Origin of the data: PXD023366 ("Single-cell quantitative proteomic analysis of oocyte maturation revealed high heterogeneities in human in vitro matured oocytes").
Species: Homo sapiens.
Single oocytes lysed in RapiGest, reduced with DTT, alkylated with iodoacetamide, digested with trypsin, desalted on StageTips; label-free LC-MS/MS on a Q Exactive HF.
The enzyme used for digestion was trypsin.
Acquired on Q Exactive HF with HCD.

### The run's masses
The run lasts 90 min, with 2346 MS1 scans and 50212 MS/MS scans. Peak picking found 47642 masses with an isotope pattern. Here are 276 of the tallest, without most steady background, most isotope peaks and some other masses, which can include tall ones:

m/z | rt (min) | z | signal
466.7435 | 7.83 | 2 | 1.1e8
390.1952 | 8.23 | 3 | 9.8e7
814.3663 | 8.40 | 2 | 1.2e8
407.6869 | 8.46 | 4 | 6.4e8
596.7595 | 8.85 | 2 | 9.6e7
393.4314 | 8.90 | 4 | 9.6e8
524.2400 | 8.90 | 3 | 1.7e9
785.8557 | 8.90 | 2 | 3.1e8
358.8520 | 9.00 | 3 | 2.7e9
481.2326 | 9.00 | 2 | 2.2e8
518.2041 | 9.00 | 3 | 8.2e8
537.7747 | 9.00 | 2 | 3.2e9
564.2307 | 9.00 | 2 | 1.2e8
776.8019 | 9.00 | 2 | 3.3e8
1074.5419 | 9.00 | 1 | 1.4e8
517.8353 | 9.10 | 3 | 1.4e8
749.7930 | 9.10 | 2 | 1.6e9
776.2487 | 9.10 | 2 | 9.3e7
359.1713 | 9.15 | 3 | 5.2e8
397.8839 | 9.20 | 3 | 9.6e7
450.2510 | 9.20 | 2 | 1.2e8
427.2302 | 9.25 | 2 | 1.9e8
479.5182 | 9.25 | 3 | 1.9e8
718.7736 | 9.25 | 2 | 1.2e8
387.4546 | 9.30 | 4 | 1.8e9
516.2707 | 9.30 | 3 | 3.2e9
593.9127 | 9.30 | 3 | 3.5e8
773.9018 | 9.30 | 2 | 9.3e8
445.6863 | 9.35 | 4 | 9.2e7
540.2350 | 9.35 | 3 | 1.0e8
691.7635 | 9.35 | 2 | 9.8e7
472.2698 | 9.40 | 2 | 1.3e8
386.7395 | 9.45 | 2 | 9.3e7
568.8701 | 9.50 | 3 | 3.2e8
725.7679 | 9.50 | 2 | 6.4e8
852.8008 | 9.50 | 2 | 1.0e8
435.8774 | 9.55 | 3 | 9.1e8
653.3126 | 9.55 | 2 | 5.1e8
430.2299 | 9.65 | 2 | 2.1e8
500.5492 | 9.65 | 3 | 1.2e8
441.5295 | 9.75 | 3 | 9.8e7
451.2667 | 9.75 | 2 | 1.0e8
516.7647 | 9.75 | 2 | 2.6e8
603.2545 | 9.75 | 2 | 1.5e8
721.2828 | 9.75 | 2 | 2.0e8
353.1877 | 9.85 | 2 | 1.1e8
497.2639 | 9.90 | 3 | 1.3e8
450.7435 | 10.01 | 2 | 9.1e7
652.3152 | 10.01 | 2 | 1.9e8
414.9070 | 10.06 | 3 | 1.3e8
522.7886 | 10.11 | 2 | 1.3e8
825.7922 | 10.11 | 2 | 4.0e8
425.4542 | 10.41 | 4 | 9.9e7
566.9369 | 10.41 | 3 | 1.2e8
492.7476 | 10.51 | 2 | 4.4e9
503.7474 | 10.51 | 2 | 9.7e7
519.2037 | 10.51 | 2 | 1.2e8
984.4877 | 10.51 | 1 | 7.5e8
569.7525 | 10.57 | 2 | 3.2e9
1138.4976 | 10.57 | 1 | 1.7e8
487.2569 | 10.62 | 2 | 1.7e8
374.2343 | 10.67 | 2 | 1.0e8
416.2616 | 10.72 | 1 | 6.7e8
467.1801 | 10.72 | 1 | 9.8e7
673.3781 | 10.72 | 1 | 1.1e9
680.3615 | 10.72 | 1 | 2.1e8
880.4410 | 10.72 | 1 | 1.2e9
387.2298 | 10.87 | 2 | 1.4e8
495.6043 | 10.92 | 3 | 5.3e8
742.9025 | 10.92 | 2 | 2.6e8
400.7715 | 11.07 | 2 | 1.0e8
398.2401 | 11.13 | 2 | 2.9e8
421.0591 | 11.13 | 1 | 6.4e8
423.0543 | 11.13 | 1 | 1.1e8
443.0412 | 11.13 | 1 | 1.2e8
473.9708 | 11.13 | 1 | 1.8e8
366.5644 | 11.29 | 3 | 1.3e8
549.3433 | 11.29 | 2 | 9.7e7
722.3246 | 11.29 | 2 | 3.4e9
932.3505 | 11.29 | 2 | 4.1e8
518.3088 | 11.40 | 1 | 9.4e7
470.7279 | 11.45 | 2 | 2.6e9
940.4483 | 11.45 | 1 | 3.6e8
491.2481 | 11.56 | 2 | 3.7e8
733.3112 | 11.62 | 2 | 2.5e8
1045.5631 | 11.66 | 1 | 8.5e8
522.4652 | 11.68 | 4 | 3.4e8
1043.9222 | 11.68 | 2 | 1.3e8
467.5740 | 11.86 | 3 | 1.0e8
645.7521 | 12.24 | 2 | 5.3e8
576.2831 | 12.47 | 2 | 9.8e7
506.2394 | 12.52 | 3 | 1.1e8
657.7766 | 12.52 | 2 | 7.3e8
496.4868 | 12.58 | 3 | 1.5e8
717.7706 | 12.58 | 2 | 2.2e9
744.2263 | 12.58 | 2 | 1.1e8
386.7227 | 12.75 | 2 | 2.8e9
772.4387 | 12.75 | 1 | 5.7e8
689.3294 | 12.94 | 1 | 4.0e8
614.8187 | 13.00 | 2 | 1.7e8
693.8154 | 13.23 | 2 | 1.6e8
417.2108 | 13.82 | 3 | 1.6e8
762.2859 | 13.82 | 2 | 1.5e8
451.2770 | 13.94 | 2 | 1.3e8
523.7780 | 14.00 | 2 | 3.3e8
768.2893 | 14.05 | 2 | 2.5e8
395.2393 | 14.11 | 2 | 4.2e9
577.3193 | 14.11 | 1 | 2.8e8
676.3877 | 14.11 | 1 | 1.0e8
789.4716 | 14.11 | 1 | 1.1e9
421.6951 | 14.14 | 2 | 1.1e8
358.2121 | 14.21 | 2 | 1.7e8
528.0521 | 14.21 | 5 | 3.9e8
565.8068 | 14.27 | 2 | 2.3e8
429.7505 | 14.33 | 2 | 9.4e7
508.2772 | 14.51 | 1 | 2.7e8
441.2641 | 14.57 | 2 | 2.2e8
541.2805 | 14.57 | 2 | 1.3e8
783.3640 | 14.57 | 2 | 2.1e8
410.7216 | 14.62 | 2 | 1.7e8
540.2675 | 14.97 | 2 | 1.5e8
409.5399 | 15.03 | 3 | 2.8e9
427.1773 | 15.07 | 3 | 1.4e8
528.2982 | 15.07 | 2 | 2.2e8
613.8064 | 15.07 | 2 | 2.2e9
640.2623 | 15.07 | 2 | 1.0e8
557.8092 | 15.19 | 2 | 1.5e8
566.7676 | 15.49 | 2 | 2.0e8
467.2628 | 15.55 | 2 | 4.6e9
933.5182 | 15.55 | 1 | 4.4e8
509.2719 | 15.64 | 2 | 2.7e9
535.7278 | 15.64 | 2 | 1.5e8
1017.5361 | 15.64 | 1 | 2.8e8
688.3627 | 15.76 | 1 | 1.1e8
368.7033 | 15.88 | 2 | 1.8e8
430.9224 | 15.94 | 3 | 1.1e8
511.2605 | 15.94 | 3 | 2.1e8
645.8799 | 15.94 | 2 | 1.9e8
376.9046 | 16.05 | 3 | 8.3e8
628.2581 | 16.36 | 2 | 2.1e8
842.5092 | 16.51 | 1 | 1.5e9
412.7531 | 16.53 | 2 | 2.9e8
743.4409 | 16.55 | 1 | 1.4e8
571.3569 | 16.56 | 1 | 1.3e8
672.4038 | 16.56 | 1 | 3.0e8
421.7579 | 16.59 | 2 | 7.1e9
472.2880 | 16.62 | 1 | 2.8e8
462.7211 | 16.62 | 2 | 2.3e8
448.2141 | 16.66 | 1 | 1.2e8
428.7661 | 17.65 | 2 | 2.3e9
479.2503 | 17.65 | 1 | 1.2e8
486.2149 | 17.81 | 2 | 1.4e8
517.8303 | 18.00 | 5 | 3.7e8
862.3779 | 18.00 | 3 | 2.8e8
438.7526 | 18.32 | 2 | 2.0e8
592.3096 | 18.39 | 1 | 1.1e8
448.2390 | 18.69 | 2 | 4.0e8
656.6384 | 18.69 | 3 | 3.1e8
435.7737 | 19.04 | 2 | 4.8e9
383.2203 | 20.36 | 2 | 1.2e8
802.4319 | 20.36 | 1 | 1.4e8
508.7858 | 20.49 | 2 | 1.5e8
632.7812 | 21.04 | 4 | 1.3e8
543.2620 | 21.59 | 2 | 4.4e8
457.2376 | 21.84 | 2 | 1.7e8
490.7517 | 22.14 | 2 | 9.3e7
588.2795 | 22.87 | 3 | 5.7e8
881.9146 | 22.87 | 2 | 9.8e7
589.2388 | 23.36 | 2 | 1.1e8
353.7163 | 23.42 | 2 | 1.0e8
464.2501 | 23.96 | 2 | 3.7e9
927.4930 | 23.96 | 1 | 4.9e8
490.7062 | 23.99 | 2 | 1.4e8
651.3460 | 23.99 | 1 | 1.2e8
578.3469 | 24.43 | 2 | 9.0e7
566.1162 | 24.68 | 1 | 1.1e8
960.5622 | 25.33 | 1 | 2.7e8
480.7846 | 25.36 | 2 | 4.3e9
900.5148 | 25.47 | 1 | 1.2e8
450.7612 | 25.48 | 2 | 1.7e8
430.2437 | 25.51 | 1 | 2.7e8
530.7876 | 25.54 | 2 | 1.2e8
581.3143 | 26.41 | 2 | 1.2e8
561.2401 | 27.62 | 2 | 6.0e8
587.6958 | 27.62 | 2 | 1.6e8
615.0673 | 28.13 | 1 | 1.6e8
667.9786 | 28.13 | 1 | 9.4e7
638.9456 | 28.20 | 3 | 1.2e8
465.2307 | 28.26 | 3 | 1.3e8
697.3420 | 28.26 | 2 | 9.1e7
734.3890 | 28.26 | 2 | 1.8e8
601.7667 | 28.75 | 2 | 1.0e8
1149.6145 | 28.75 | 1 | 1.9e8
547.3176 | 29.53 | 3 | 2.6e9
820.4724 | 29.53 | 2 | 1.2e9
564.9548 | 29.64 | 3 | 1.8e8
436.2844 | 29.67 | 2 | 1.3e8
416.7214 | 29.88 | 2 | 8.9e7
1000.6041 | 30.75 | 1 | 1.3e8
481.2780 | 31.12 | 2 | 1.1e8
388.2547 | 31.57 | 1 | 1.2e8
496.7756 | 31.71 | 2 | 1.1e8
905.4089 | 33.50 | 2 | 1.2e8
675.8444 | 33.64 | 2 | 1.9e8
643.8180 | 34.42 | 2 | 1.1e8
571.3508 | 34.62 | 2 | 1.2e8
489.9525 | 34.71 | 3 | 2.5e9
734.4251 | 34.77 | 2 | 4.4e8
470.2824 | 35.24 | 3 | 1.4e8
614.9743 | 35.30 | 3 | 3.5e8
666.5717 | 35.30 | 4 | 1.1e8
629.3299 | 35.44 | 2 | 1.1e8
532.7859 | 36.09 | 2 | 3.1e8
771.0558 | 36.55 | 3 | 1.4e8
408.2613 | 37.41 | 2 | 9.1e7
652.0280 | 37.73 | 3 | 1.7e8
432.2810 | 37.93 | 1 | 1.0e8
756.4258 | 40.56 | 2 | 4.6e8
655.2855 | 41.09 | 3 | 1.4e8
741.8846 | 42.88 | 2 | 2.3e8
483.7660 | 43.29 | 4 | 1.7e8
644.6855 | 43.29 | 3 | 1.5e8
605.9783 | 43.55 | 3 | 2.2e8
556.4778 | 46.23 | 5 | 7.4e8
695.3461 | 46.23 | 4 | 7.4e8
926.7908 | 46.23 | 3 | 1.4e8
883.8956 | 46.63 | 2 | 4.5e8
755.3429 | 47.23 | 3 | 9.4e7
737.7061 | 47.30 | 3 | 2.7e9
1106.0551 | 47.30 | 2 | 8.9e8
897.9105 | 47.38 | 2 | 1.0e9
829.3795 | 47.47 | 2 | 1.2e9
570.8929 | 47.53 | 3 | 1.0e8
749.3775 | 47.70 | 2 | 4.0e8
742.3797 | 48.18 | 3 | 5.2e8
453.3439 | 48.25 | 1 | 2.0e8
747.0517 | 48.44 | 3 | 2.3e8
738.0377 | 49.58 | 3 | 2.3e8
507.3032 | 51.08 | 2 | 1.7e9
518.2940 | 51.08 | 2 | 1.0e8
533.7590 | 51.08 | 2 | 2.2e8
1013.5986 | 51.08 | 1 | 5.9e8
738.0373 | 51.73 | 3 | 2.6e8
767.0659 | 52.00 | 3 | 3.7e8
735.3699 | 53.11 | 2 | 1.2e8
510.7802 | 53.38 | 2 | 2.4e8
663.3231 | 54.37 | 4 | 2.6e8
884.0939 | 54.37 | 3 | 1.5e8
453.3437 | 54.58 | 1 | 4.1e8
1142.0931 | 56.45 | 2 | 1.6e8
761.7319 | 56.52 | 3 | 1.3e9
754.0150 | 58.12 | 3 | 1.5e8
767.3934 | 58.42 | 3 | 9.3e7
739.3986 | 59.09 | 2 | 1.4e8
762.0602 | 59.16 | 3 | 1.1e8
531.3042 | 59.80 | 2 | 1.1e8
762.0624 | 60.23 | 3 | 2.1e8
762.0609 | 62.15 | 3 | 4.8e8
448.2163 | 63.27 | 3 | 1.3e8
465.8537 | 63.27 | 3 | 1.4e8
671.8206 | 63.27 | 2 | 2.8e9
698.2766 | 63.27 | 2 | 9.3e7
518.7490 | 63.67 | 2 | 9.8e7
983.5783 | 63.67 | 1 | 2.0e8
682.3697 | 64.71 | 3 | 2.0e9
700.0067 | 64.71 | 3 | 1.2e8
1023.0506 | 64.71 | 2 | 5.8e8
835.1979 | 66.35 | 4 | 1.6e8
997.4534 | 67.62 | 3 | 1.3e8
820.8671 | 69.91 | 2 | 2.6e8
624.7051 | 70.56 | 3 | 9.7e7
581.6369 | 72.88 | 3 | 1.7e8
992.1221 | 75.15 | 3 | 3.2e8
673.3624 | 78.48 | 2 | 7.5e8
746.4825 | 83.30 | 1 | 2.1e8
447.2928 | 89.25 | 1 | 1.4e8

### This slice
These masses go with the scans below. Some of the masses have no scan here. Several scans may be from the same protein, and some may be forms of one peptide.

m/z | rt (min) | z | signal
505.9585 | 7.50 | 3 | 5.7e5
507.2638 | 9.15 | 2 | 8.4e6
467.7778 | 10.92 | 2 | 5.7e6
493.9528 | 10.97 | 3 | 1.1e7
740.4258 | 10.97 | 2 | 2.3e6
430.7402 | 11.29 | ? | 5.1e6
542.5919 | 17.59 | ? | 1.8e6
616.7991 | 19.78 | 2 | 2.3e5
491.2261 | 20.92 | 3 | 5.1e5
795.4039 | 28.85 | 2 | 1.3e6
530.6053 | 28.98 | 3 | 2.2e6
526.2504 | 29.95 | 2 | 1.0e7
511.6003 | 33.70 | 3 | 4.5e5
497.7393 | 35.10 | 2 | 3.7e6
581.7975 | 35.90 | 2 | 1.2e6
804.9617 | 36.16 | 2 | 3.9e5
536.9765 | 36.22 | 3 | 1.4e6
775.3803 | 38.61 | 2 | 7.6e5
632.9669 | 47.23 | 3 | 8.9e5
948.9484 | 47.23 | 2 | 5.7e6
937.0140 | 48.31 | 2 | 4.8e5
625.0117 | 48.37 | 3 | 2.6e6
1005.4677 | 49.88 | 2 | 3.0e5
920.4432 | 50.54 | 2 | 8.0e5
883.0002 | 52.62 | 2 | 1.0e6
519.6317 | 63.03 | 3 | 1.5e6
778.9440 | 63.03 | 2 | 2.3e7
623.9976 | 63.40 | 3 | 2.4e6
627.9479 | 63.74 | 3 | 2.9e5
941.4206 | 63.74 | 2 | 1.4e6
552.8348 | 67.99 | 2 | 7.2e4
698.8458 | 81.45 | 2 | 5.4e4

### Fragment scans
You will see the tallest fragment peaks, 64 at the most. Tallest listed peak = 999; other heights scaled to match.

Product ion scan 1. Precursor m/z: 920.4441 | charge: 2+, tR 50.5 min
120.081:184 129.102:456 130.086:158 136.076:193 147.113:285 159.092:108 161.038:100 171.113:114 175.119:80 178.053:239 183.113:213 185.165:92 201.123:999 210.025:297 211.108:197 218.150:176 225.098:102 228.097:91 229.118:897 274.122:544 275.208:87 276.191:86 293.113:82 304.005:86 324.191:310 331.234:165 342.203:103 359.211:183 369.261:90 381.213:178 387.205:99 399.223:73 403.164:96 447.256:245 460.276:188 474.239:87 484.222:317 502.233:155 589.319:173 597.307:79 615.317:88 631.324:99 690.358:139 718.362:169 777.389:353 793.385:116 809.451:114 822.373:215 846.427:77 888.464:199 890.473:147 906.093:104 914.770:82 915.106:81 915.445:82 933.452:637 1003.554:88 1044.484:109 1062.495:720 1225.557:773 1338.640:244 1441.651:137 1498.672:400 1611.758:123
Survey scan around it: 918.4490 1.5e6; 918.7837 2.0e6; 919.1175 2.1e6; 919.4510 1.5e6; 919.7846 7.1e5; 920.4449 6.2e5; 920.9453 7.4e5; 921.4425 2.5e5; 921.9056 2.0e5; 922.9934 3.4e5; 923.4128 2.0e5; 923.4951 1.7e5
Marked peaks: 129.102 is y1-H2O | 130.086 is y1-NH3 | 136.076 is imm. Y | 147.113 is y1 | 161.038 is GC internal | 171.113 is LG internal | 201.123 is a2 | 211.108 is b2-H2O | 218.150 is y2 | 229.118 is b2 | 274.122 is LGC internal | 293.113 is YE internal | 324.191 is b3-H2O | 331.234 is y3 | 342.203 is b3 | 381.213 is b4-H2O | 387.205 is LGCL internal | 399.223 is b4 | 460.276 is y4 | 474.239 is a5 | 484.222 is b5-H2O | 502.233 is b5 | 589.319 is y5 | 597.307 is b6-H2O | 615.317 is b6 | 718.362 is y6 | 846.427 is y7 | 915.445 is y8-H2O | 933.452 is y8 | 1044.484 is y9-H2O | 1062.495 is y9 | 1225.557 is y10 | 1338.640 is y11 | 1441.651 is y12 | 1498.672 is y13 | 1611.758 is y14
Best hit: EVLGCLYESQEEELAK [0.99]
Protein: NACHT, LRR and PYD domains-containing protein 7 (NLRP7, Q8WX94)

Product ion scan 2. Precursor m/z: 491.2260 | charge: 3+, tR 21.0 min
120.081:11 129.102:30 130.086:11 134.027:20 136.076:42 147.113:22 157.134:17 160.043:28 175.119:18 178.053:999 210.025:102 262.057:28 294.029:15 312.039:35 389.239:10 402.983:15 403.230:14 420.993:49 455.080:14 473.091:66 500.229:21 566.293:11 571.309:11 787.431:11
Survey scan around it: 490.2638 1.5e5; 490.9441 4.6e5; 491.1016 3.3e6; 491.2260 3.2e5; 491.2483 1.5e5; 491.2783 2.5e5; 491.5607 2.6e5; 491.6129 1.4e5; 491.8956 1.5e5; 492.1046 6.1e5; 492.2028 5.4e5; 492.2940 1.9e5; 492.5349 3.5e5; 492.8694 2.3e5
Marked peaks: 136.076 is imm. Y | 175.119 is y1 | 403.230 is y3 | 500.229 is b4 | 566.293 is y4
Best hit: RDPMYNEYLDR [0.90]
Protein: Golgi to ER traffic protein 4 homolog (GET4, Q7L5D6)

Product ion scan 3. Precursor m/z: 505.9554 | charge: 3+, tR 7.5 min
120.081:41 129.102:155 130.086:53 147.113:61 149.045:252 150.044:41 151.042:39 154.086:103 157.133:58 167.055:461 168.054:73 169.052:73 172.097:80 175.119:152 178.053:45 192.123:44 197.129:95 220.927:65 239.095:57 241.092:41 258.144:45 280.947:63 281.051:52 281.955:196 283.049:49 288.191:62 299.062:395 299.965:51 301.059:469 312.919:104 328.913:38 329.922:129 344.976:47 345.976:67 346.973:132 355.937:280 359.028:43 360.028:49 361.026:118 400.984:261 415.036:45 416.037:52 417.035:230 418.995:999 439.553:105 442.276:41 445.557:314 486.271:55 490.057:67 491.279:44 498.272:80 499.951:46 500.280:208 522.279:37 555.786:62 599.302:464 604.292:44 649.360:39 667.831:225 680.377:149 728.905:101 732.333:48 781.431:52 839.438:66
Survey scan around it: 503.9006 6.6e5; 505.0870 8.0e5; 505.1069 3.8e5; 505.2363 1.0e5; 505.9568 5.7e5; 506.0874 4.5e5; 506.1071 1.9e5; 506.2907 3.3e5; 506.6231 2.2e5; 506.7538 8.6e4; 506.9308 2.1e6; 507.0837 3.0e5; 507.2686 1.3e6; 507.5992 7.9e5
Marked peaks: 175.119 is y1 | 499.951 is precursor-H2O^3 | 500.280 is precursor-NH3^3 | 522.279 is b4-NH3 | 680.377 is y12^2 | 781.431 is y7
Best hit: RPERPVGPLTHTR [0.90]
Protein: SH3 domain-containing kinase-binding protein 1 (SH3KBP1, Q96B97)

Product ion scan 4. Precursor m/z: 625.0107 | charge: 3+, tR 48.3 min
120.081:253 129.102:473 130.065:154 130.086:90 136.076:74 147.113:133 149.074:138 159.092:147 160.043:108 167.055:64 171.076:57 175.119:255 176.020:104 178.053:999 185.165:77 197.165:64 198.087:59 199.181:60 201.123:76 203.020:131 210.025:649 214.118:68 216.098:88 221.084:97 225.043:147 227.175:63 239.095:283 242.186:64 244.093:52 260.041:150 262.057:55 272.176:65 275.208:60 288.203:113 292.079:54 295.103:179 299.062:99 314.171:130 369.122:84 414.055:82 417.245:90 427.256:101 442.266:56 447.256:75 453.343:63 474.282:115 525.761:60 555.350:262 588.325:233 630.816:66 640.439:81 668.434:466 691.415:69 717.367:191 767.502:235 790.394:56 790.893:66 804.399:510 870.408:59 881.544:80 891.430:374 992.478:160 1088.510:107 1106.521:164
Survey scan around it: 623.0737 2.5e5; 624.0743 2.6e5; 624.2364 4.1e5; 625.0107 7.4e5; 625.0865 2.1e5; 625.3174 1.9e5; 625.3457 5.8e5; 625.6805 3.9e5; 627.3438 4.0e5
Marked peaks: 159.092 is imm. W | 175.119 is y1 | 242.186 is b2 | 288.203 is y2 | 314.171 is LAE internal | 427.256 is LAEI internal | 442.266 is b4 | 474.282 is y3 | 555.350 is b5 | 588.325 is y4 | 640.439 is a6 | 668.434 is b6 | 717.367 is y5 | 767.502 is b7 | 804.399 is y6 | 881.544 is b8 | 891.430 is y7 | 992.478 is y8 | 1088.510 is y9-H2O | 1106.521 is y9
Best hit: KLAEILVNTSSENWIR [0.99]
Protein: NACHT, LRR and PYD domains-containing protein 7 (NLRP7, Q8WX94)

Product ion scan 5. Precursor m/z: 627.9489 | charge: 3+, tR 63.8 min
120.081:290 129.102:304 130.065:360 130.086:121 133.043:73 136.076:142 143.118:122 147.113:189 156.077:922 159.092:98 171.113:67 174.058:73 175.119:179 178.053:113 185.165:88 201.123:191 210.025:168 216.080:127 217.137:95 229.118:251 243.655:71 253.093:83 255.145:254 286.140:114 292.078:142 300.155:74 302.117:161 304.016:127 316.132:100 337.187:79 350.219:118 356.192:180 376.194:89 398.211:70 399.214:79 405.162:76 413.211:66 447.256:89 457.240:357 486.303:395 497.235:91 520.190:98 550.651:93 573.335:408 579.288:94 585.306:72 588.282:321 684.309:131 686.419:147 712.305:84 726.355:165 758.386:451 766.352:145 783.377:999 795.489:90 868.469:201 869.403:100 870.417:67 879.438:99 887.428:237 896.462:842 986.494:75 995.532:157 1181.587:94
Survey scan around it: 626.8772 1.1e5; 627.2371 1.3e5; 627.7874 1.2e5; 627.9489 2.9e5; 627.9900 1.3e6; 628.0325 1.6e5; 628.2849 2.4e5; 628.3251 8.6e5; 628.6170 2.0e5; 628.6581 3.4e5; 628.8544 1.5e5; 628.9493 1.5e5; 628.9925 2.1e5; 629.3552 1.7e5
Marked peaks: 133.043 is a1 | 159.092 is imm. W | 175.119 is y1 | 243.655 is y4^2 | 292.078 is b2 | 405.162 is b3 | 486.303 is y4 | 520.190 is b4 | 573.335 is y5 | 686.419 is y6
Best hit: C[+57.0215]MLDWTDC[+57.0215]NLSPTLR [0.90]
Protein: NACHT, LRR and PYD domains-containing protein 7 (NLRP7, Q8WX94)

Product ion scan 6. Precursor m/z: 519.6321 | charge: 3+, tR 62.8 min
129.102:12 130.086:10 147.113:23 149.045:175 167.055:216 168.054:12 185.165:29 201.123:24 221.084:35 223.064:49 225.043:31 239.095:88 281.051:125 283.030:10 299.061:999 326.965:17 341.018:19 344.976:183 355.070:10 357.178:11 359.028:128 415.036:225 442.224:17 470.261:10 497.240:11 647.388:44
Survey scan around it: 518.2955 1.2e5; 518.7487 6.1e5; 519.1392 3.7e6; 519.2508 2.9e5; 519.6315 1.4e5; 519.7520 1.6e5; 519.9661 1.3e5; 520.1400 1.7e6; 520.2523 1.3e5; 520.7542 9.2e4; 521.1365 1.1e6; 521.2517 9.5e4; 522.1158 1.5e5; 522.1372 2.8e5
Marked peaks: 201.123 is a2 | 357.178 is b3 | 470.261 is b4 | 647.388 is y5
Best hit: DLQLLAQQPIYVR [0.90]
Protein: NACHT, LRR and PYD domains-containing protein 7 (NLRP7, Q8WX94)

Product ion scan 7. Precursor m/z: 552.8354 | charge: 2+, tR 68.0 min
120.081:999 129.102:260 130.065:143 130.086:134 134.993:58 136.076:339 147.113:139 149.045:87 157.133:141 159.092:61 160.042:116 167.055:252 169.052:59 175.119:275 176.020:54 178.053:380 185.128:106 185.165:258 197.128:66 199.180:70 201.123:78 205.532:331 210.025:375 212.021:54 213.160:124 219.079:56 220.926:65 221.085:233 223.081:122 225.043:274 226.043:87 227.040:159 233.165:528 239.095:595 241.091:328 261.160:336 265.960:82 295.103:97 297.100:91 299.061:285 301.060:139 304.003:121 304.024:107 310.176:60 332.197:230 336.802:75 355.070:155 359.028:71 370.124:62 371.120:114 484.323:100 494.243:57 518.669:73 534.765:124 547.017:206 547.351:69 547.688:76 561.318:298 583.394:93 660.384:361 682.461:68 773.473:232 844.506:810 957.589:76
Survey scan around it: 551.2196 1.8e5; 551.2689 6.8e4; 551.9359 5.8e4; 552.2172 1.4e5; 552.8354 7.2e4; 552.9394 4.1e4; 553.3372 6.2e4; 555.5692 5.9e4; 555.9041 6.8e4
Marked peaks: 120.081 is imm. F | 175.119 is y1 | 233.165 is a2 | 261.160 is b2 | 332.197 is b3 | 561.318 is y4 | 660.384 is y5 | 773.473 is y6 | 844.506 is y7 | 957.589 is y8
Best hit: FLALVC[+57.0215]ILR [0.99]
Protein: Ras-related GTP-binding protein C (RRAGC, Q9HB90)

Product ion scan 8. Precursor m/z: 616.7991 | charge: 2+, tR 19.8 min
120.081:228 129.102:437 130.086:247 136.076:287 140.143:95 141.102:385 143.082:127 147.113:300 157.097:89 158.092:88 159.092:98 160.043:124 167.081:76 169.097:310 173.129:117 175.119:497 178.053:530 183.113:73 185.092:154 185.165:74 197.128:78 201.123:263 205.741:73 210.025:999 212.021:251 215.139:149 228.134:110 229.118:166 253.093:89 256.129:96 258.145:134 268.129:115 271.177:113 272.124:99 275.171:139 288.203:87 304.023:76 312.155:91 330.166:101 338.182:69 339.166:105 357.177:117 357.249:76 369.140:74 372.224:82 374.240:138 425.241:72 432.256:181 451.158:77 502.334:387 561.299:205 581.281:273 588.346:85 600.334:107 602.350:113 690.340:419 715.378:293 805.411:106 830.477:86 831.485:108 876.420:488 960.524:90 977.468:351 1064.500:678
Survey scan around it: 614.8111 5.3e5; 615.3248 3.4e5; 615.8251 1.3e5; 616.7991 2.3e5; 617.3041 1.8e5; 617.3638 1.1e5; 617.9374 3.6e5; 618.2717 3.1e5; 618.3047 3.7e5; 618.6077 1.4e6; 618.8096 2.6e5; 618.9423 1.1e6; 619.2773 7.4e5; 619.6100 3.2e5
Marked peaks: 141.102 is a2 | 158.092 is y1-NH3 | 159.092 is imm. W | 169.097 is b2 | 175.119 is y1 | 228.134 is a3 | 256.129 is b3 | 258.145 is SGL internal | 271.177 is y2-NH3 | 288.203 is y2 | 339.166 is b4-H2O | 357.177 is b4 | 432.256 is y4 | 561.299 is y5 | 581.281 is y10^2 | 690.340 is y6 | 876.420 is y7 | 977.468 is y8 | 1064.500 is y9
Best hit: APSTWEESGLR [0.99]
Protein: rRNA methyltransferase 3, mitochondrial (MRM3, Q9HC36)

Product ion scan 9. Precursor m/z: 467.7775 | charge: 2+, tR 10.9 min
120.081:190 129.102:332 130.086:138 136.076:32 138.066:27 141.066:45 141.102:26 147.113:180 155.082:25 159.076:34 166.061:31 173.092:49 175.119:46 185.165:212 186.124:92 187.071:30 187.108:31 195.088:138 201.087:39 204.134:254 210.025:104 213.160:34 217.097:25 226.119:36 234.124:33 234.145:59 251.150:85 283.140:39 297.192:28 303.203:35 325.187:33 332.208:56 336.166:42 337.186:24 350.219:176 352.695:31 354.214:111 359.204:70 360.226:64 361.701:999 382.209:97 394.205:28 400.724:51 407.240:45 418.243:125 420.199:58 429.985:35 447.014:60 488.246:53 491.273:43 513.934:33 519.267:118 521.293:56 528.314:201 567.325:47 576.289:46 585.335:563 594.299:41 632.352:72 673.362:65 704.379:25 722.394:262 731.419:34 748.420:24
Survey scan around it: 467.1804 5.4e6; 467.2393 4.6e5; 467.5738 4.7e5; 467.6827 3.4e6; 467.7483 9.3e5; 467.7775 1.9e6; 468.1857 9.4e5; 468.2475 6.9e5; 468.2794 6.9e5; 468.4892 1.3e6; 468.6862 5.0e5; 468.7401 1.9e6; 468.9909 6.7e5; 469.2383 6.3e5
Marked peaks: 129.102 is y1-H2O | 130.086 is y1-NH3 | 147.113 is y1 | 155.082 is GP internal | 185.165 is a2 | 186.124 is y2-H2O | 187.108 is y2-NH3 | 195.088 is HG internal | 204.134 is y2 | 213.160 is b2 | 226.119 is GPA internal | 251.150 is LH internal | 283.140 is GPAG internal | 303.203 is y3 | 325.187 is PAGV internal | 332.208 is b3-H2O | 350.219 is b3 | 360.226 is y4 | 361.701 is y8^2 | 382.209 is PAGVG internal | 407.240 is b4 | 418.243 is y9^2 | 528.314 is y6 | 585.335 is y7 | 632.352 is b7 | 722.394 is y8 | 731.419 is b8
Best hit: VLHGPAGVGK [0.99]
Protein: NACHT, LRR and PYD domains-containing protein 7 (NLRP7, Q8WX94)

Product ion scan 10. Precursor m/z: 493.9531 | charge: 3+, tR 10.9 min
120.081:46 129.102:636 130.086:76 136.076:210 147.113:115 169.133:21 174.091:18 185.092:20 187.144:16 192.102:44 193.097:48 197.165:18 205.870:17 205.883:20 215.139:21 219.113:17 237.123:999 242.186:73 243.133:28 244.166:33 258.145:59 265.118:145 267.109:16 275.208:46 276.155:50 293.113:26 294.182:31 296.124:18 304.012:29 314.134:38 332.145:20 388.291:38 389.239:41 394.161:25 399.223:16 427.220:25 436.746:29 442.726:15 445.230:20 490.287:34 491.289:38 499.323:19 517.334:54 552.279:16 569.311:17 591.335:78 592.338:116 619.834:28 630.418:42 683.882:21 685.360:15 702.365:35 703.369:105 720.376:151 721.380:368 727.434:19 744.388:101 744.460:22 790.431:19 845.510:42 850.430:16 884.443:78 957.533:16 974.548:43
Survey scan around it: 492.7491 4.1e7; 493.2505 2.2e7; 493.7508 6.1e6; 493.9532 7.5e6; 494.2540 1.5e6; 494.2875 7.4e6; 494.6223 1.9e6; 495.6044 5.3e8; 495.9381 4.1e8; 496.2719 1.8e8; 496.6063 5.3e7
Marked peaks: 129.102 is y1-H2O | 130.086 is y1-NH3 | 136.076 is imm. Y | 147.113 is y1 | 242.186 is b2 | 275.208 is y2 | 388.291 is y3 | 499.323 is y4-H2O | 517.334 is y4 | 569.311 is y9^2 | 619.834 is y10^2 | 630.418 is y5 | 683.882 is y11^2 | 727.434 is y6-NH3 | 744.460 is y6 | 845.510 is y7 | 850.430 is b7 | 957.533 is y8-NH3 | 974.548 is y8
Best hit: LKTYETNLEIKK [0.99]
Protein: NACHT, LRR and PYD domains-containing protein 7 (NLRP7, Q8WX94)

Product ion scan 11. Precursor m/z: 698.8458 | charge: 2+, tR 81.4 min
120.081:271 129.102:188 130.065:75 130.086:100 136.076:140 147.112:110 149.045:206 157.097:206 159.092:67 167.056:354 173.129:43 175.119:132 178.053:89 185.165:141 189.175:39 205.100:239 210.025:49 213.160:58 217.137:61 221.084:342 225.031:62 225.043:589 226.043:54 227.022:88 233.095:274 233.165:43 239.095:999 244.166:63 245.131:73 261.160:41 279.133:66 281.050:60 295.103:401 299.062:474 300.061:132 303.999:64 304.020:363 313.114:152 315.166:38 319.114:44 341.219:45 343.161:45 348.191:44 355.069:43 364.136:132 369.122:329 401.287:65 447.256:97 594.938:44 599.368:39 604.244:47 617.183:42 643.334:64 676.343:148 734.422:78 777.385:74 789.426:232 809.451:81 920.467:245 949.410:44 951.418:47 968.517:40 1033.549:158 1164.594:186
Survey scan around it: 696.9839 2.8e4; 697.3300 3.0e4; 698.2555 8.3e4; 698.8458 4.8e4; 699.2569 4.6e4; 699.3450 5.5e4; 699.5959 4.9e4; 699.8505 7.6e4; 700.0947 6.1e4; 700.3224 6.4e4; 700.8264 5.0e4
Marked peaks: 175.119 is y1 | 205.100 is a2 | 233.095 is b2 | 364.136 is b3 | 401.287 is y3 | 676.343 is y5 | 789.426 is y6 | 920.467 is y7 | 1033.549 is y8 | 1164.594 is y9
Best hit: TMMLMLC[+57.0215]DLLR [0.99]
Protein: NACHT, LRR and PYD domains-containing protein 7 (NLRP7, Q8WX94)

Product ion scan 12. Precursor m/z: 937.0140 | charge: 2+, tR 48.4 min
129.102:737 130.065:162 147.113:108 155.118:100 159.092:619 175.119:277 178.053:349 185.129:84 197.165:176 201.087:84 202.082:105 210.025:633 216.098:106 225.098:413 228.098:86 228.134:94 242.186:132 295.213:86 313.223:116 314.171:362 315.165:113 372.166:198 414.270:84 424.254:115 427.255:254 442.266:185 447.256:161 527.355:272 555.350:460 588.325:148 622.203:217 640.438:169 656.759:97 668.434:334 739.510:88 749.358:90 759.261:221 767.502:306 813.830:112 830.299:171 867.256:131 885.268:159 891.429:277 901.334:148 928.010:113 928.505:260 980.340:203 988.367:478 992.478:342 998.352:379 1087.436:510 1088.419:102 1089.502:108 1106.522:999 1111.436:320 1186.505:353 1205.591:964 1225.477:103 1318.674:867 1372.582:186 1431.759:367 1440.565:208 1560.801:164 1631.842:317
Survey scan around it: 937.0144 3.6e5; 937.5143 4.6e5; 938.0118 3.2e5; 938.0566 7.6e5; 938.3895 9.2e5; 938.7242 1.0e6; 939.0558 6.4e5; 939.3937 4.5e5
Same neutral mass as scan 4, in a different charge state and at about the same time. Shared peaks include that scan's b5, b6, b7, y1, y4, y7, y8 and y9.
Marked peaks: 159.092 is imm. W | 175.119 is y1 | 185.129 is LA internal | 201.087 is AE internal | 216.098 is NT internal | 242.186 is b2 | 295.213 is b3-H2O | 313.223 is b3 | 314.171 is LAE internal | 315.165 is VNT internal | 414.270 is a4 | 424.254 is b4-H2O | 427.255 is LAEI internal | 442.266 is b4 | 527.355 is a5 | 555.350 is b5 | 588.325 is y4 | 640.438 is a6 | 668.434 is b6 | 739.510 is a7 | 767.502 is b7 | 891.429 is y7 | 928.010 is precursor-H2O^2 | 928.505 is precursor-NH3^2 | 992.478 is y8 | 1089.502 is y9-NH3 | 1106.522 is y9 | 1205.591 is y10 | 1318.674 is y11 | 1431.759 is y12 | 1560.801 is y13 | 1631.842 is y14
Best hit: KLAEILVNTSSENWIR [0.99]
Protein: NACHT, LRR and PYD domains-containing protein 7 (NLRP7, Q8WX94)

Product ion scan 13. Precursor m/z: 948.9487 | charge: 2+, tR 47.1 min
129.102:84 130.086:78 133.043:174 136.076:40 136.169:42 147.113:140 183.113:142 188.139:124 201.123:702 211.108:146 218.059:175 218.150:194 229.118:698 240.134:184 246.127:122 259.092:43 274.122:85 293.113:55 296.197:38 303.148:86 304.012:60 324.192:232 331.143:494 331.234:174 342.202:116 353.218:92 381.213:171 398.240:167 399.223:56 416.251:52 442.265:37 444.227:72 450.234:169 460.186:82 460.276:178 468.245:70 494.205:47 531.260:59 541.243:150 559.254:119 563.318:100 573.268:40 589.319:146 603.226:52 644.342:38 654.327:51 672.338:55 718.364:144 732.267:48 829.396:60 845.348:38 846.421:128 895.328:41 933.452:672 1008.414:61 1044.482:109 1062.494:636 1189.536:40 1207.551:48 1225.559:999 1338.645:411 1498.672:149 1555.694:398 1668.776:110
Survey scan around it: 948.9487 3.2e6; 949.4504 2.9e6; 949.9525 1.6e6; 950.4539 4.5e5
Compared with scan 1, this peptide measures about 57.01 Da heavier. The peaks in common include scan 1's y4, y5, y6, y7, y8, y9, y10 and y11. Moved by the same mass: that scan's b5 to 559.254, b6 to 672.338, y12 to 1498.672, y13 to 1555.694, y14 to 1668.776.
Marked peaks: 129.102 is y1-H2O | 130.086 is y1-NH3 | 133.043 is imm. C(cam) | 136.076 is imm. Y | 147.113 is y1 | 201.123 is a2 | 211.108 is b2-H2O | 218.059 is GC[+57.0215] internal | 218.150 is y2 | 229.118 is b2 | 246.127 is C[+57.0215]L-CO internal | 259.092 is EE internal | 274.122 is C[+57.0215]L internal | 293.113 is YE internal | 324.192 is b3-H2O | 331.143 is LGC[+57.0215] internal | 331.234 is y3 | 342.202 is b3 | 381.213 is b4-H2O | 399.223 is b4 | 442.265 is y4-H2O | 444.227 is LGC[+57.0215]L internal | 460.276 is y4 | 494.205 is GC[+57.0215]LY internal | 531.260 is a5 | 541.243 is b5-H2O | 559.254 is b5 | 589.319 is y5 | 644.342 is a6 | 654.327 is b6-H2O | 672.338 is b6 | 718.364 is y6 | 829.396 is y7-NH3 | 846.421 is y7 | 933.452 is y8 | 1044.482 is y9-H2O | 1062.494 is y9 | 1207.551 is y10-H2O | 1225.559 is y10 | 1338.645 is y11 | 1498.672 is y12 | 1555.694 is y13 | 1668.776 is y14
Best hit: EVLGC[+57.0215]LYESQEEELAK [0.99]
Protein: NACHT, LRR and PYD domains-containing protein 7 (NLRP7, Q8WX94)

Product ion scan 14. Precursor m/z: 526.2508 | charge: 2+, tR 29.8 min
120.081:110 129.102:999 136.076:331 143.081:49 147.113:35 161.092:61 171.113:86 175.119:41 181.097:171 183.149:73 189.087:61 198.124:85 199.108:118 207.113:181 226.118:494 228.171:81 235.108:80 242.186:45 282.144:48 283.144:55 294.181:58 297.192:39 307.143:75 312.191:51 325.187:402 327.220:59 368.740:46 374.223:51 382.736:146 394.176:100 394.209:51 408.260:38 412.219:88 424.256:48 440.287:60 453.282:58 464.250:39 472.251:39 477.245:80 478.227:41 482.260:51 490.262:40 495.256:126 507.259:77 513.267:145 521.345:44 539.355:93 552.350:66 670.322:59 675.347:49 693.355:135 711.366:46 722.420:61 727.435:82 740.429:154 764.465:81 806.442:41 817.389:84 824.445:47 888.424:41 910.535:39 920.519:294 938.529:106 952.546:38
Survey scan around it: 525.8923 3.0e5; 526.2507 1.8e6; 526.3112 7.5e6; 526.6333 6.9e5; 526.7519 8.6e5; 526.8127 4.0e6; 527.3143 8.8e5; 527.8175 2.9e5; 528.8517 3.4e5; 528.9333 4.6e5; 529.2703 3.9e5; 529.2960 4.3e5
Marked peaks: 120.081 is imm. F | 129.102 is y1-H2O | 136.076 is imm. Y | 147.113 is y1 | 207.113 is a2 | 235.108 is b2 | 307.143 is y2 | 394.176 is y3 | 507.259 is y4 | 670.322 is y5 | 817.389 is y6 | 888.424 is y7
Best hit: YAFYLSC[+57.0215]K [0.99]
Protein: NACHT, LRR and PYD domains-containing protein 7 (NLRP7, Q8WX94)

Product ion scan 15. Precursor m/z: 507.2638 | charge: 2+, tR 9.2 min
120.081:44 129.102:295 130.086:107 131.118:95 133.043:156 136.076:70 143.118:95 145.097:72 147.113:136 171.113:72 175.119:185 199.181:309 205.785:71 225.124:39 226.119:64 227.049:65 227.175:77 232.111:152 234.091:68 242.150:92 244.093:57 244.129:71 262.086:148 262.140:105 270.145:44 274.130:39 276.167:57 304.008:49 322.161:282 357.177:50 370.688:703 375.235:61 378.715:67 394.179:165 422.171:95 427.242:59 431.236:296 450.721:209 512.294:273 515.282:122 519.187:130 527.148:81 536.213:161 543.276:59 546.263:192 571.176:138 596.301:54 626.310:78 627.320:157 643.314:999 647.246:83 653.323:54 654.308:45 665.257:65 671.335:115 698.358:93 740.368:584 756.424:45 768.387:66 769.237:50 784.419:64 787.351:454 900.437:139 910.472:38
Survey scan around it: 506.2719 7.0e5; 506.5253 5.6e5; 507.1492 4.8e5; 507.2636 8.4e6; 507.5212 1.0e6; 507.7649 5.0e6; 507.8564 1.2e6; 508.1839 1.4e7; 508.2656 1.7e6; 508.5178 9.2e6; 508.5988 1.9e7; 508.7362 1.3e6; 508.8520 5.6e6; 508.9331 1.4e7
Marked peaks: 133.043 is imm. C(cam) | 175.119 is y1 | 199.181 is a2 | 227.175 is b2 | 276.167 is y2 | 375.235 is y3 | 394.179 is y6^2 | 450.721 is y7^2 | 512.294 is y4 | 627.320 is y5 | 787.351 is y6 | 900.437 is y7
Best hit: ILC[+57.0215]DHVTR [0.99]
Protein: NACHT, LRR and PYD domains-containing protein 7 (NLRP7, Q8WX94)

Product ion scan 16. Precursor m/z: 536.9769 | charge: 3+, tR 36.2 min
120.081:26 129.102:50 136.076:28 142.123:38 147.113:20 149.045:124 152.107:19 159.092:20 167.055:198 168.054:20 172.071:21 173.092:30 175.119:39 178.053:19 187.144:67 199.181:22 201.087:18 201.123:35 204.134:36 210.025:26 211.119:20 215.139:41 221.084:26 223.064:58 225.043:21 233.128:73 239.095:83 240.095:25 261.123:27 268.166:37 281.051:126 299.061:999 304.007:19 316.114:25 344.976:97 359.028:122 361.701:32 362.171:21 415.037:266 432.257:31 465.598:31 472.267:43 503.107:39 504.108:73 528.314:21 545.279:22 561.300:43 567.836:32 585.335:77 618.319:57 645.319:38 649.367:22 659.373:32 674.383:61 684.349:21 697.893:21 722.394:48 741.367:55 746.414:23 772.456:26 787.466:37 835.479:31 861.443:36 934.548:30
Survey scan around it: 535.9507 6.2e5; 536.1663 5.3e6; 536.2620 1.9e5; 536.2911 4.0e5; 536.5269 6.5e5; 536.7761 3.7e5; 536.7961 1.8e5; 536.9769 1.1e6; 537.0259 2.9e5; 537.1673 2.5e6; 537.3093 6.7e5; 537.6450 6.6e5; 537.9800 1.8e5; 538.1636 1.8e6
Compared with scan 9, this peptide measures about 674.37 Da heavier. The peaks in common include scan 9's y1, y2, y6, y7, y8 and y8^2.
Marked peaks: 129.102 is y1-H2O | 136.076 is imm. Y | 147.113 is y1 | 152.107 is y3^2 | 187.144 is a2 | 204.134 is y2 | 215.139 is b2 | 361.701 is y8^2 | 465.598 is y14^3 | 528.314 is y6 | 567.836 is y12^2 | 585.335 is y7 | 649.367 is y13^2 | 697.893 is y14^2 | 722.394 is y8 | 835.479 is y9 | 934.548 is y10
Best hit: LTPYTVVLHGPAGVGK [0.90]
Protein: NACHT, LRR and PYD domains-containing protein 7 (NLRP7, Q8WX94)
Further peaks fit a co-eluting peptide: ARPFPDGLAEDIDKGEVSAR, charge 4, m/z 536.53; its peaks: 175.119 is y1 | 432.257 is y4 | 472.267 is b4 | 561.300 is y5 | 618.319 is y6 | 684.349 is b6 | 741.367 is b7 | 746.414 is y7 | 861.443 is y8

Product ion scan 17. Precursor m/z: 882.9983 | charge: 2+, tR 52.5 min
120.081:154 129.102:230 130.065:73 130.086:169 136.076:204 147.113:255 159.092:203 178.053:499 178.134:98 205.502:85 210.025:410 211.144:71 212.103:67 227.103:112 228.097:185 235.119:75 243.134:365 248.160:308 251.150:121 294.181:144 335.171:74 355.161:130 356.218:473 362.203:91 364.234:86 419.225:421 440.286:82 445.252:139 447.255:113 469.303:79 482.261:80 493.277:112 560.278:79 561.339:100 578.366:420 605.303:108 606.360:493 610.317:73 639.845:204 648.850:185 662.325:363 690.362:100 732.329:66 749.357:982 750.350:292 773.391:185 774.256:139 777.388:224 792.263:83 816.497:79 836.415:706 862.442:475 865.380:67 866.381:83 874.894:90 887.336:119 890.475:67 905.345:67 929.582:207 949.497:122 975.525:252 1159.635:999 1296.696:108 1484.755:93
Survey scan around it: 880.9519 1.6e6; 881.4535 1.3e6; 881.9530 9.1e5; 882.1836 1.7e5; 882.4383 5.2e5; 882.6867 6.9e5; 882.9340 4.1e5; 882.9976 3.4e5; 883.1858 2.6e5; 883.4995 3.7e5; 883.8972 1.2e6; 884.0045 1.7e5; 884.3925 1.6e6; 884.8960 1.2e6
Marked peaks: 120.081 is imm. F | 129.102 is y1-H2O | 130.086 is y1-NH3 | 147.113 is y1 | 243.134 is b2 | 294.181 is y2 | 355.161 is PEQ internal | 356.218 is b3 | 364.234 is LLH internal | 469.303 is b4 | 482.261 is y4 | 493.277 is ELLH internal | 578.366 is a5 | 606.360 is b5 | 610.317 is y5 | 639.845 is y11-H2O^2 | 648.850 is y11^2 | 816.497 is b7 | 836.415 is y7 | 929.582 is b8 | 949.497 is y8 | 1159.635 is y10 | 1296.696 is y11
Best hit: LELLHPIIPEQSTFK [0.99]
Protein: Protein SGT1 homolog (SUGT1, Q9Y2Z0)

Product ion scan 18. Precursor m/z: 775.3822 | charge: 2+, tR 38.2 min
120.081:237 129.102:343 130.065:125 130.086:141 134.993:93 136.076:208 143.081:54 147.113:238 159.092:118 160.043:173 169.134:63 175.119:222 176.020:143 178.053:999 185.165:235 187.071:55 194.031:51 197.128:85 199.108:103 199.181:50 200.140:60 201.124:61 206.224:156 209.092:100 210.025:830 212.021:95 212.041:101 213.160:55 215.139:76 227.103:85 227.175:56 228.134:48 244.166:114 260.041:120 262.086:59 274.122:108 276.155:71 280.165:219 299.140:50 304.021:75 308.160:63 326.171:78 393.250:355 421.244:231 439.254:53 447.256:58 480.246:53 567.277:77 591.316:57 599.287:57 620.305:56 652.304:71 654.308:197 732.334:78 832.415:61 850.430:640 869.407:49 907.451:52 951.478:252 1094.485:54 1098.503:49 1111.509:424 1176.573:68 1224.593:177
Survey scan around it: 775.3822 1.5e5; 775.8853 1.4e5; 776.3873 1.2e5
Marked peaks: 120.081 is imm. F | 129.102 is y1-H2O | 130.086 is y1-NH3 | 147.113 is y1 | 199.108 is a2 | 209.092 is b2-H2O | 227.103 is b2 | 276.155 is y2 | 308.160 is b3-H2O | 326.171 is b3 | 421.244 is b4-H2O | 439.254 is b4 | 480.246 is y4 | 567.277 is y5 | 599.287 is b5 | 654.308 is y6 | 832.415 is y8-H2O | 850.430 is y8 | 951.478 is y9 | 1094.485 is y10-NH3 | 1111.509 is y10 | 1224.593 is y11
Best hit: EPVIC[+57.0215]TPVSSGFEK [0.99]
Protein: Gem-associated protein 5 (GEMIN5, Q8TEQ6)

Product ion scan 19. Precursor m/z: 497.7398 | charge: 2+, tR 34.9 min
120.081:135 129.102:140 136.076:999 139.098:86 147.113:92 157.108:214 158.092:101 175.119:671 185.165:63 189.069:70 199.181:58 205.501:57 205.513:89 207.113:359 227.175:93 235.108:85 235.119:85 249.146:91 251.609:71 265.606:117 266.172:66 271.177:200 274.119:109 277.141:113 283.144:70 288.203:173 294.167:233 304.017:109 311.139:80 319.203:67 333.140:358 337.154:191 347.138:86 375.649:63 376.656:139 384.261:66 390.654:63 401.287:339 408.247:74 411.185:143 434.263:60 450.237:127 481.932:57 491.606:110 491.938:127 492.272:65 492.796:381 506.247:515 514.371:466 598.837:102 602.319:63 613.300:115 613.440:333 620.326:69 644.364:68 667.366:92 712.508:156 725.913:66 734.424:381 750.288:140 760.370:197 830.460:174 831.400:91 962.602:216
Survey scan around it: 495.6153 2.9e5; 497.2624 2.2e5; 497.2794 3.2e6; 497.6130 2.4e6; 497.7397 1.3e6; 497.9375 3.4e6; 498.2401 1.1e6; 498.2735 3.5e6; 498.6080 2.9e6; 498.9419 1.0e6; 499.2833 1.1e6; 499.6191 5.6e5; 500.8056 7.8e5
Compared with scan 14, the neutral mass is about 57.02 Da lighter. Shared peaks include that scan's b2 and y1. Shifted by that mass: scan 14's y3 to 337.154, y4 to 450.237, y5 to 613.300, y6 to 760.370, y7 to 831.400.
Marked peaks: 120.081 is imm. F | 129.102 is y1-H2O | 136.076 is imm. Y | 147.113 is y1 | 207.113 is a2 | 235.108 is b2 | 337.154 is y3 | 450.237 is y4 | 613.300 is y5 | 760.370 is y6 | 831.400 is y7
Best hit: YAFYLSCK [0.90]
Protein: NACHT, LRR and PYD domains-containing protein 7 (NLRP7, Q8WX94)

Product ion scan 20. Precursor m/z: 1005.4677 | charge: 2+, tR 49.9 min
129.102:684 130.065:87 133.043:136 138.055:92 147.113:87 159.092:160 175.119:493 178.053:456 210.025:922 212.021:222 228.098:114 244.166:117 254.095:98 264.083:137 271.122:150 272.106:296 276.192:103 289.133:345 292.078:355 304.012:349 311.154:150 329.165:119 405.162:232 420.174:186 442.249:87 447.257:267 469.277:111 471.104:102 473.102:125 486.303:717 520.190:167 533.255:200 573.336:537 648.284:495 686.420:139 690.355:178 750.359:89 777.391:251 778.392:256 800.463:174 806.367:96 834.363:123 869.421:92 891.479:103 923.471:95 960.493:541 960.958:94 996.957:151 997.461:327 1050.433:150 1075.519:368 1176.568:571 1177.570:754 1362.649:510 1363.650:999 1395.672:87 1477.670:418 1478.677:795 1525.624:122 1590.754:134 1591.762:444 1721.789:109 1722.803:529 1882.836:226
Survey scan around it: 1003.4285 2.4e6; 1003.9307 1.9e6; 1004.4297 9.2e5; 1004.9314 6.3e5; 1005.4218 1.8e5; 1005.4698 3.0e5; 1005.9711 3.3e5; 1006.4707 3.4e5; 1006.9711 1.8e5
Against scan 5, the neutral mass is about 128.10 Da heavier. The peaks in common include scan 5's y1, y4, y5 and y6. Moved by the same mass: scan 5's b2 to 420.174 (b3 here), b3 to 533.255 (b4 here), b4 to 648.284 (b5 here).
Marked peaks: 133.043 is imm. C(cam) | 159.092 is imm. W | 175.119 is y1 | 271.122 is b2-H2O | 272.106 is b2-NH3 | 289.133 is b2 | 405.162 is C[+57.0215]ML internal | 420.174 is b3 | 469.277 is y4-NH3 | 486.303 is y4 | 520.190 is C[+57.0215]MLD internal | 533.255 is b4 | 573.336 is y5 | 648.284 is b5 | 686.420 is y6 | 800.463 is y7 | 806.367 is a6 | 834.363 is b6 | 960.493 is y8 | 996.957 is precursor-NH3^2 | 997.461 is precursor-NH3^2 isotope | 1050.433 is b8 | 1075.519 is y9 | 1176.568 is y10 | 1177.570 is y10 isotope | 1362.649 is y11 | 1477.670 is y12 | 1590.754 is y13 | 1721.789 is y14
Best hit: KC[+57.0215]MLDWTDC[+57.0215]NLSPTLR [0.99]
Protein: NACHT, LRR and PYD domains-containing protein 7 (NLRP7, Q8WX94)

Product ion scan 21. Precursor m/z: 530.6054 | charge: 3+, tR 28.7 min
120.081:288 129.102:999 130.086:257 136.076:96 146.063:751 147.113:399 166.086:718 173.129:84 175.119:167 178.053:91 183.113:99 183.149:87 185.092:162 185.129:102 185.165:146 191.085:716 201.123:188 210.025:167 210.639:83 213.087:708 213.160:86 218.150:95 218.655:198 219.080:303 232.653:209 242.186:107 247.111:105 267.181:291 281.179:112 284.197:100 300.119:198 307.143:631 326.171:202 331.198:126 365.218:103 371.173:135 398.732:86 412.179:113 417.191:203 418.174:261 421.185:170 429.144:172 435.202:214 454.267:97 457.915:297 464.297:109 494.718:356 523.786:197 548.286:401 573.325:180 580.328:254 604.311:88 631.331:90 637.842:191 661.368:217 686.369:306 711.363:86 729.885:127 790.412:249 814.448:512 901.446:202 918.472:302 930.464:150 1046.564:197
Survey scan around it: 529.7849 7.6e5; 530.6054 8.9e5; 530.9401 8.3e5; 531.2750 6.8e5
Marked peaks: 129.102 is y1-H2O | 130.086 is y1-NH3 | 147.113 is y1 | 191.085 is a2 | 219.080 is b2 | 300.119 is SPD internal | 307.143 is y2 | 326.171 is PDI internal | 417.191 is y3-H2O | 418.174 is y3-NH3 | 435.202 is y3 | 454.267 is PDIK internal | 457.915 is y11^3 | 523.786 is y8^2 | 548.286 is y4 | 580.328 is y9^2 | 637.842 is y10^2 | 661.368 is y5 | 686.369 is y11^2 | 711.363 is PDIKQE internal | 729.885 is y12^2 | 790.412 is y6 | 901.446 is y7-NH3 | 918.472 is y7 | 1046.564 is y8
Best hit: MSPDIKQELLQC[+57.0215]K [0.99]
Protein: NACHT, LRR and PYD domains-containing protein 7 (NLRP7, Q8WX94)

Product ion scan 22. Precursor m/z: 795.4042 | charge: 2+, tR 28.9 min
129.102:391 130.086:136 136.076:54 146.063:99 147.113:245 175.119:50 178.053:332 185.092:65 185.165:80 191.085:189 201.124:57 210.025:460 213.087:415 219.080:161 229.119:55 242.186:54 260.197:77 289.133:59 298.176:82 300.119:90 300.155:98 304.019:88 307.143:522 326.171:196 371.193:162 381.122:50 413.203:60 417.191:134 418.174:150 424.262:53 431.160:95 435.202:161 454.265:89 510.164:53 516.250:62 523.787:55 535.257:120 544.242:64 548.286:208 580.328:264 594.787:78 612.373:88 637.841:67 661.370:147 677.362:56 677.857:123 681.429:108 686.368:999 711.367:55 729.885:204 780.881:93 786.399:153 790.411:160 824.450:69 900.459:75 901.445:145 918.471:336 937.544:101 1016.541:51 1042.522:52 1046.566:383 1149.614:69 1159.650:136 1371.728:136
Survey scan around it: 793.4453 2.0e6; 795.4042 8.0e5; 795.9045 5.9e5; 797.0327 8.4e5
Same neutral mass as scan 21, in a different charge state and at about the same time. Shared peaks include that scan's y6, y7, y8, y8^2, y9^2, y10^2, y11^2 and y12^2.
Marked peaks: 129.102 is y1-H2O | 130.086 is y1-NH3 | 147.113 is y1 | 185.092 is SP internal | 191.085 is a2 | 201.124 is DI-CO internal | 213.087 is PD internal | 219.080 is b2 | 229.119 is DI internal | 242.186 is IK internal | 289.133 is y2-H2O | 300.119 is SPD internal | 307.143 is y2 | 326.171 is PDI internal | 371.193 is QEL internal | 413.203 is SPDI internal | 417.191 is y3-H2O | 418.174 is y3-NH3 | 431.160 is b4 | 435.202 is y3 | 454.265 is PDIK internal | 516.250 is a5 | 523.787 is y8^2 | 544.242 is b5 | 548.286 is y4 | 580.328 is y9^2 | 637.841 is y10^2 | 661.370 is y5 | 677.362 is y11-H2O^2 | 677.857 is y11-NH3^2 | 686.368 is y11^2 | 711.367 is PDIKQE internal | 729.885 is y12^2 | 786.399 is precursor-H2O^2 | 790.411 is y6 | 900.459 is y7-H2O | 901.445 is y7-NH3 | 918.471 is y7 | 1042.522 is b9 | 1046.566 is y8 | 1159.650 is y9 | 1371.728 is y11
Best hit: MSPDIKQELLQC[+57.0215]K [0.99]
Protein: NACHT, LRR and PYD domains-containing protein 7 (NLRP7, Q8WX94)

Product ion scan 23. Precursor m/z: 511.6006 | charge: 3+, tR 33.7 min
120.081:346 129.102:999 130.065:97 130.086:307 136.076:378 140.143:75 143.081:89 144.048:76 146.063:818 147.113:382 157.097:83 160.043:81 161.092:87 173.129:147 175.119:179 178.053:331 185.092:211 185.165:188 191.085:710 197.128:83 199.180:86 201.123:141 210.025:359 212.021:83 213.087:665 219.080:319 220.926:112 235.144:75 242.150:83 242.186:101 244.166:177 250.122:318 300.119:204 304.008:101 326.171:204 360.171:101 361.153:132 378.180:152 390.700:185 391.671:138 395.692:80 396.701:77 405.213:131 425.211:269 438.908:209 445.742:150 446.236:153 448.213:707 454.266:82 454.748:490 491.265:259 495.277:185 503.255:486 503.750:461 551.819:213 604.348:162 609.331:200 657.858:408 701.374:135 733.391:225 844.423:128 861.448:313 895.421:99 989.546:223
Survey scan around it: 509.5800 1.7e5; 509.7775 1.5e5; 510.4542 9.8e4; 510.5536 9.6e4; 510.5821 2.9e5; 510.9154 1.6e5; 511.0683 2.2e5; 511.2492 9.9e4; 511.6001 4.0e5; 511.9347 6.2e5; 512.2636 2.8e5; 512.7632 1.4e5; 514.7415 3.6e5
Compared with scan 22, this peptide measures about 57.01 Da lighter. The peaks in common include scan 22's b2 and y1. Shifted by that mass: that scan's y2 to 250.122, y3 to 378.180, y4 to 491.265, y5 to 604.348, y6 to 733.391.
Marked peaks: 129.102 is y1-H2O | 130.086 is y1-NH3 | 147.113 is y1 | 191.085 is a2 | 219.080 is b2 | 250.122 is y2 | 300.119 is SPD internal | 326.171 is PDI internal | 360.171 is y3-H2O | 361.153 is y3-NH3 | 378.180 is y3 | 438.908 is y11^3 | 454.266 is PDIK internal | 491.265 is y4 | 495.277 is y8^2 | 551.819 is y9^2 | 604.348 is y5 | 609.331 is y10^2 | 657.858 is y11^2 | 701.374 is y12^2 | 733.391 is y6 | 844.423 is y7-NH3 | 861.448 is y7 | 989.546 is y8
Best hit: MSPDIKQELLQCK [0.99]
Protein: NACHT, LRR and PYD domains-containing protein 7 (NLRP7, Q8WX94)

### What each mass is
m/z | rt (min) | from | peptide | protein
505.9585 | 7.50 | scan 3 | RPERPVGPLTHTR | SH3KBP1
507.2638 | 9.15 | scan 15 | ILC[+57.0215]DHVTR | NLRP7
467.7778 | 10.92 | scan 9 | VLHGPAGVGK | NLRP7
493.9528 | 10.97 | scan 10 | LKTYETNLEIKK | NLRP7
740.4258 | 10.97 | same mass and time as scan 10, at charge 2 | LKTYETNLEIKK | NLRP7
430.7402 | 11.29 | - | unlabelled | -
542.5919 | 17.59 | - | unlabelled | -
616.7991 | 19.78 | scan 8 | APSTWEESGLR | MRM3
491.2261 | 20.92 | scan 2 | RDPMYNEYLDR | GET4
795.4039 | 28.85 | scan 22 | MSPDIKQELLQC[+57.0215]K | NLRP7
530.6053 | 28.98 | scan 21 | MSPDIKQELLQC[+57.0215]K | NLRP7
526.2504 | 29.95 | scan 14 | YAFYLSC[+57.0215]K | NLRP7
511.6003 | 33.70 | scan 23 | MSPDIKQELLQCK | NLRP7
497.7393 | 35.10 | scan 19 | YAFYLSCK | NLRP7
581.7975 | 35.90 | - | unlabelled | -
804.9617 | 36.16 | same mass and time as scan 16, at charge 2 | LTPYTVVLHGPAGVGK | NLRP7
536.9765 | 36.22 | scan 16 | LTPYTVVLHGPAGVGK | NLRP7
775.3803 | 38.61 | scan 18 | EPVIC[+57.0215]TPVSSGFEK | GEMIN5
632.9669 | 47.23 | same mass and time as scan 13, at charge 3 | EVLGC[+57.0215]LYESQEEELAK | NLRP7
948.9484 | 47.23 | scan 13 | EVLGC[+57.0215]LYESQEEELAK | NLRP7
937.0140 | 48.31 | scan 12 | KLAEILVNTSSENWIR | NLRP7
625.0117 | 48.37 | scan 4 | KLAEILVNTSSENWIR | NLRP7
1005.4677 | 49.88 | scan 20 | KC[+57.0215]MLDWTDC[+57.0215]NLSPTLR | NLRP7
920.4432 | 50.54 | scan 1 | EVLGCLYESQEEELAK | NLRP7
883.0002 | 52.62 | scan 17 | LELLHPIIPEQSTFK | SUGT1
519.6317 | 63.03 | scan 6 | DLQLLAQQPIYVR | NLRP7
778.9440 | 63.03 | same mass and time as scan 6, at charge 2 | DLQLLAQQPIYVR | NLRP7
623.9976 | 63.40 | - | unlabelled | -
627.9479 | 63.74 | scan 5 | C[+57.0215]MLDWTDC[+57.0215]NLSPTLR | NLRP7
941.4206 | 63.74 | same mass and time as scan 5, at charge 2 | C[+57.0215]MLDWTDC[+57.0215]NLSPTLR | NLRP7
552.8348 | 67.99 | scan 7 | FLALVC[+57.0215]ILR | RRAGC
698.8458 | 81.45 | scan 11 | TMMLMLC[+57.0215]DLLR | NLRP7

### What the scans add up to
- Scans 1, 4, 5, 6, 9, 10, 11, 12, 13, 14, 15, 16, 19, 20, 21, 22 and 23: 12 peptides of NACHT, LRR and PYD domains-containing protein 7 (NLRP7, Q8WX94). These scans cover residues 53-68, 169-184, 190-213, 308-320, 542-554, 570-585, 694-701, 747-757 and 938-949 of its 980 residues.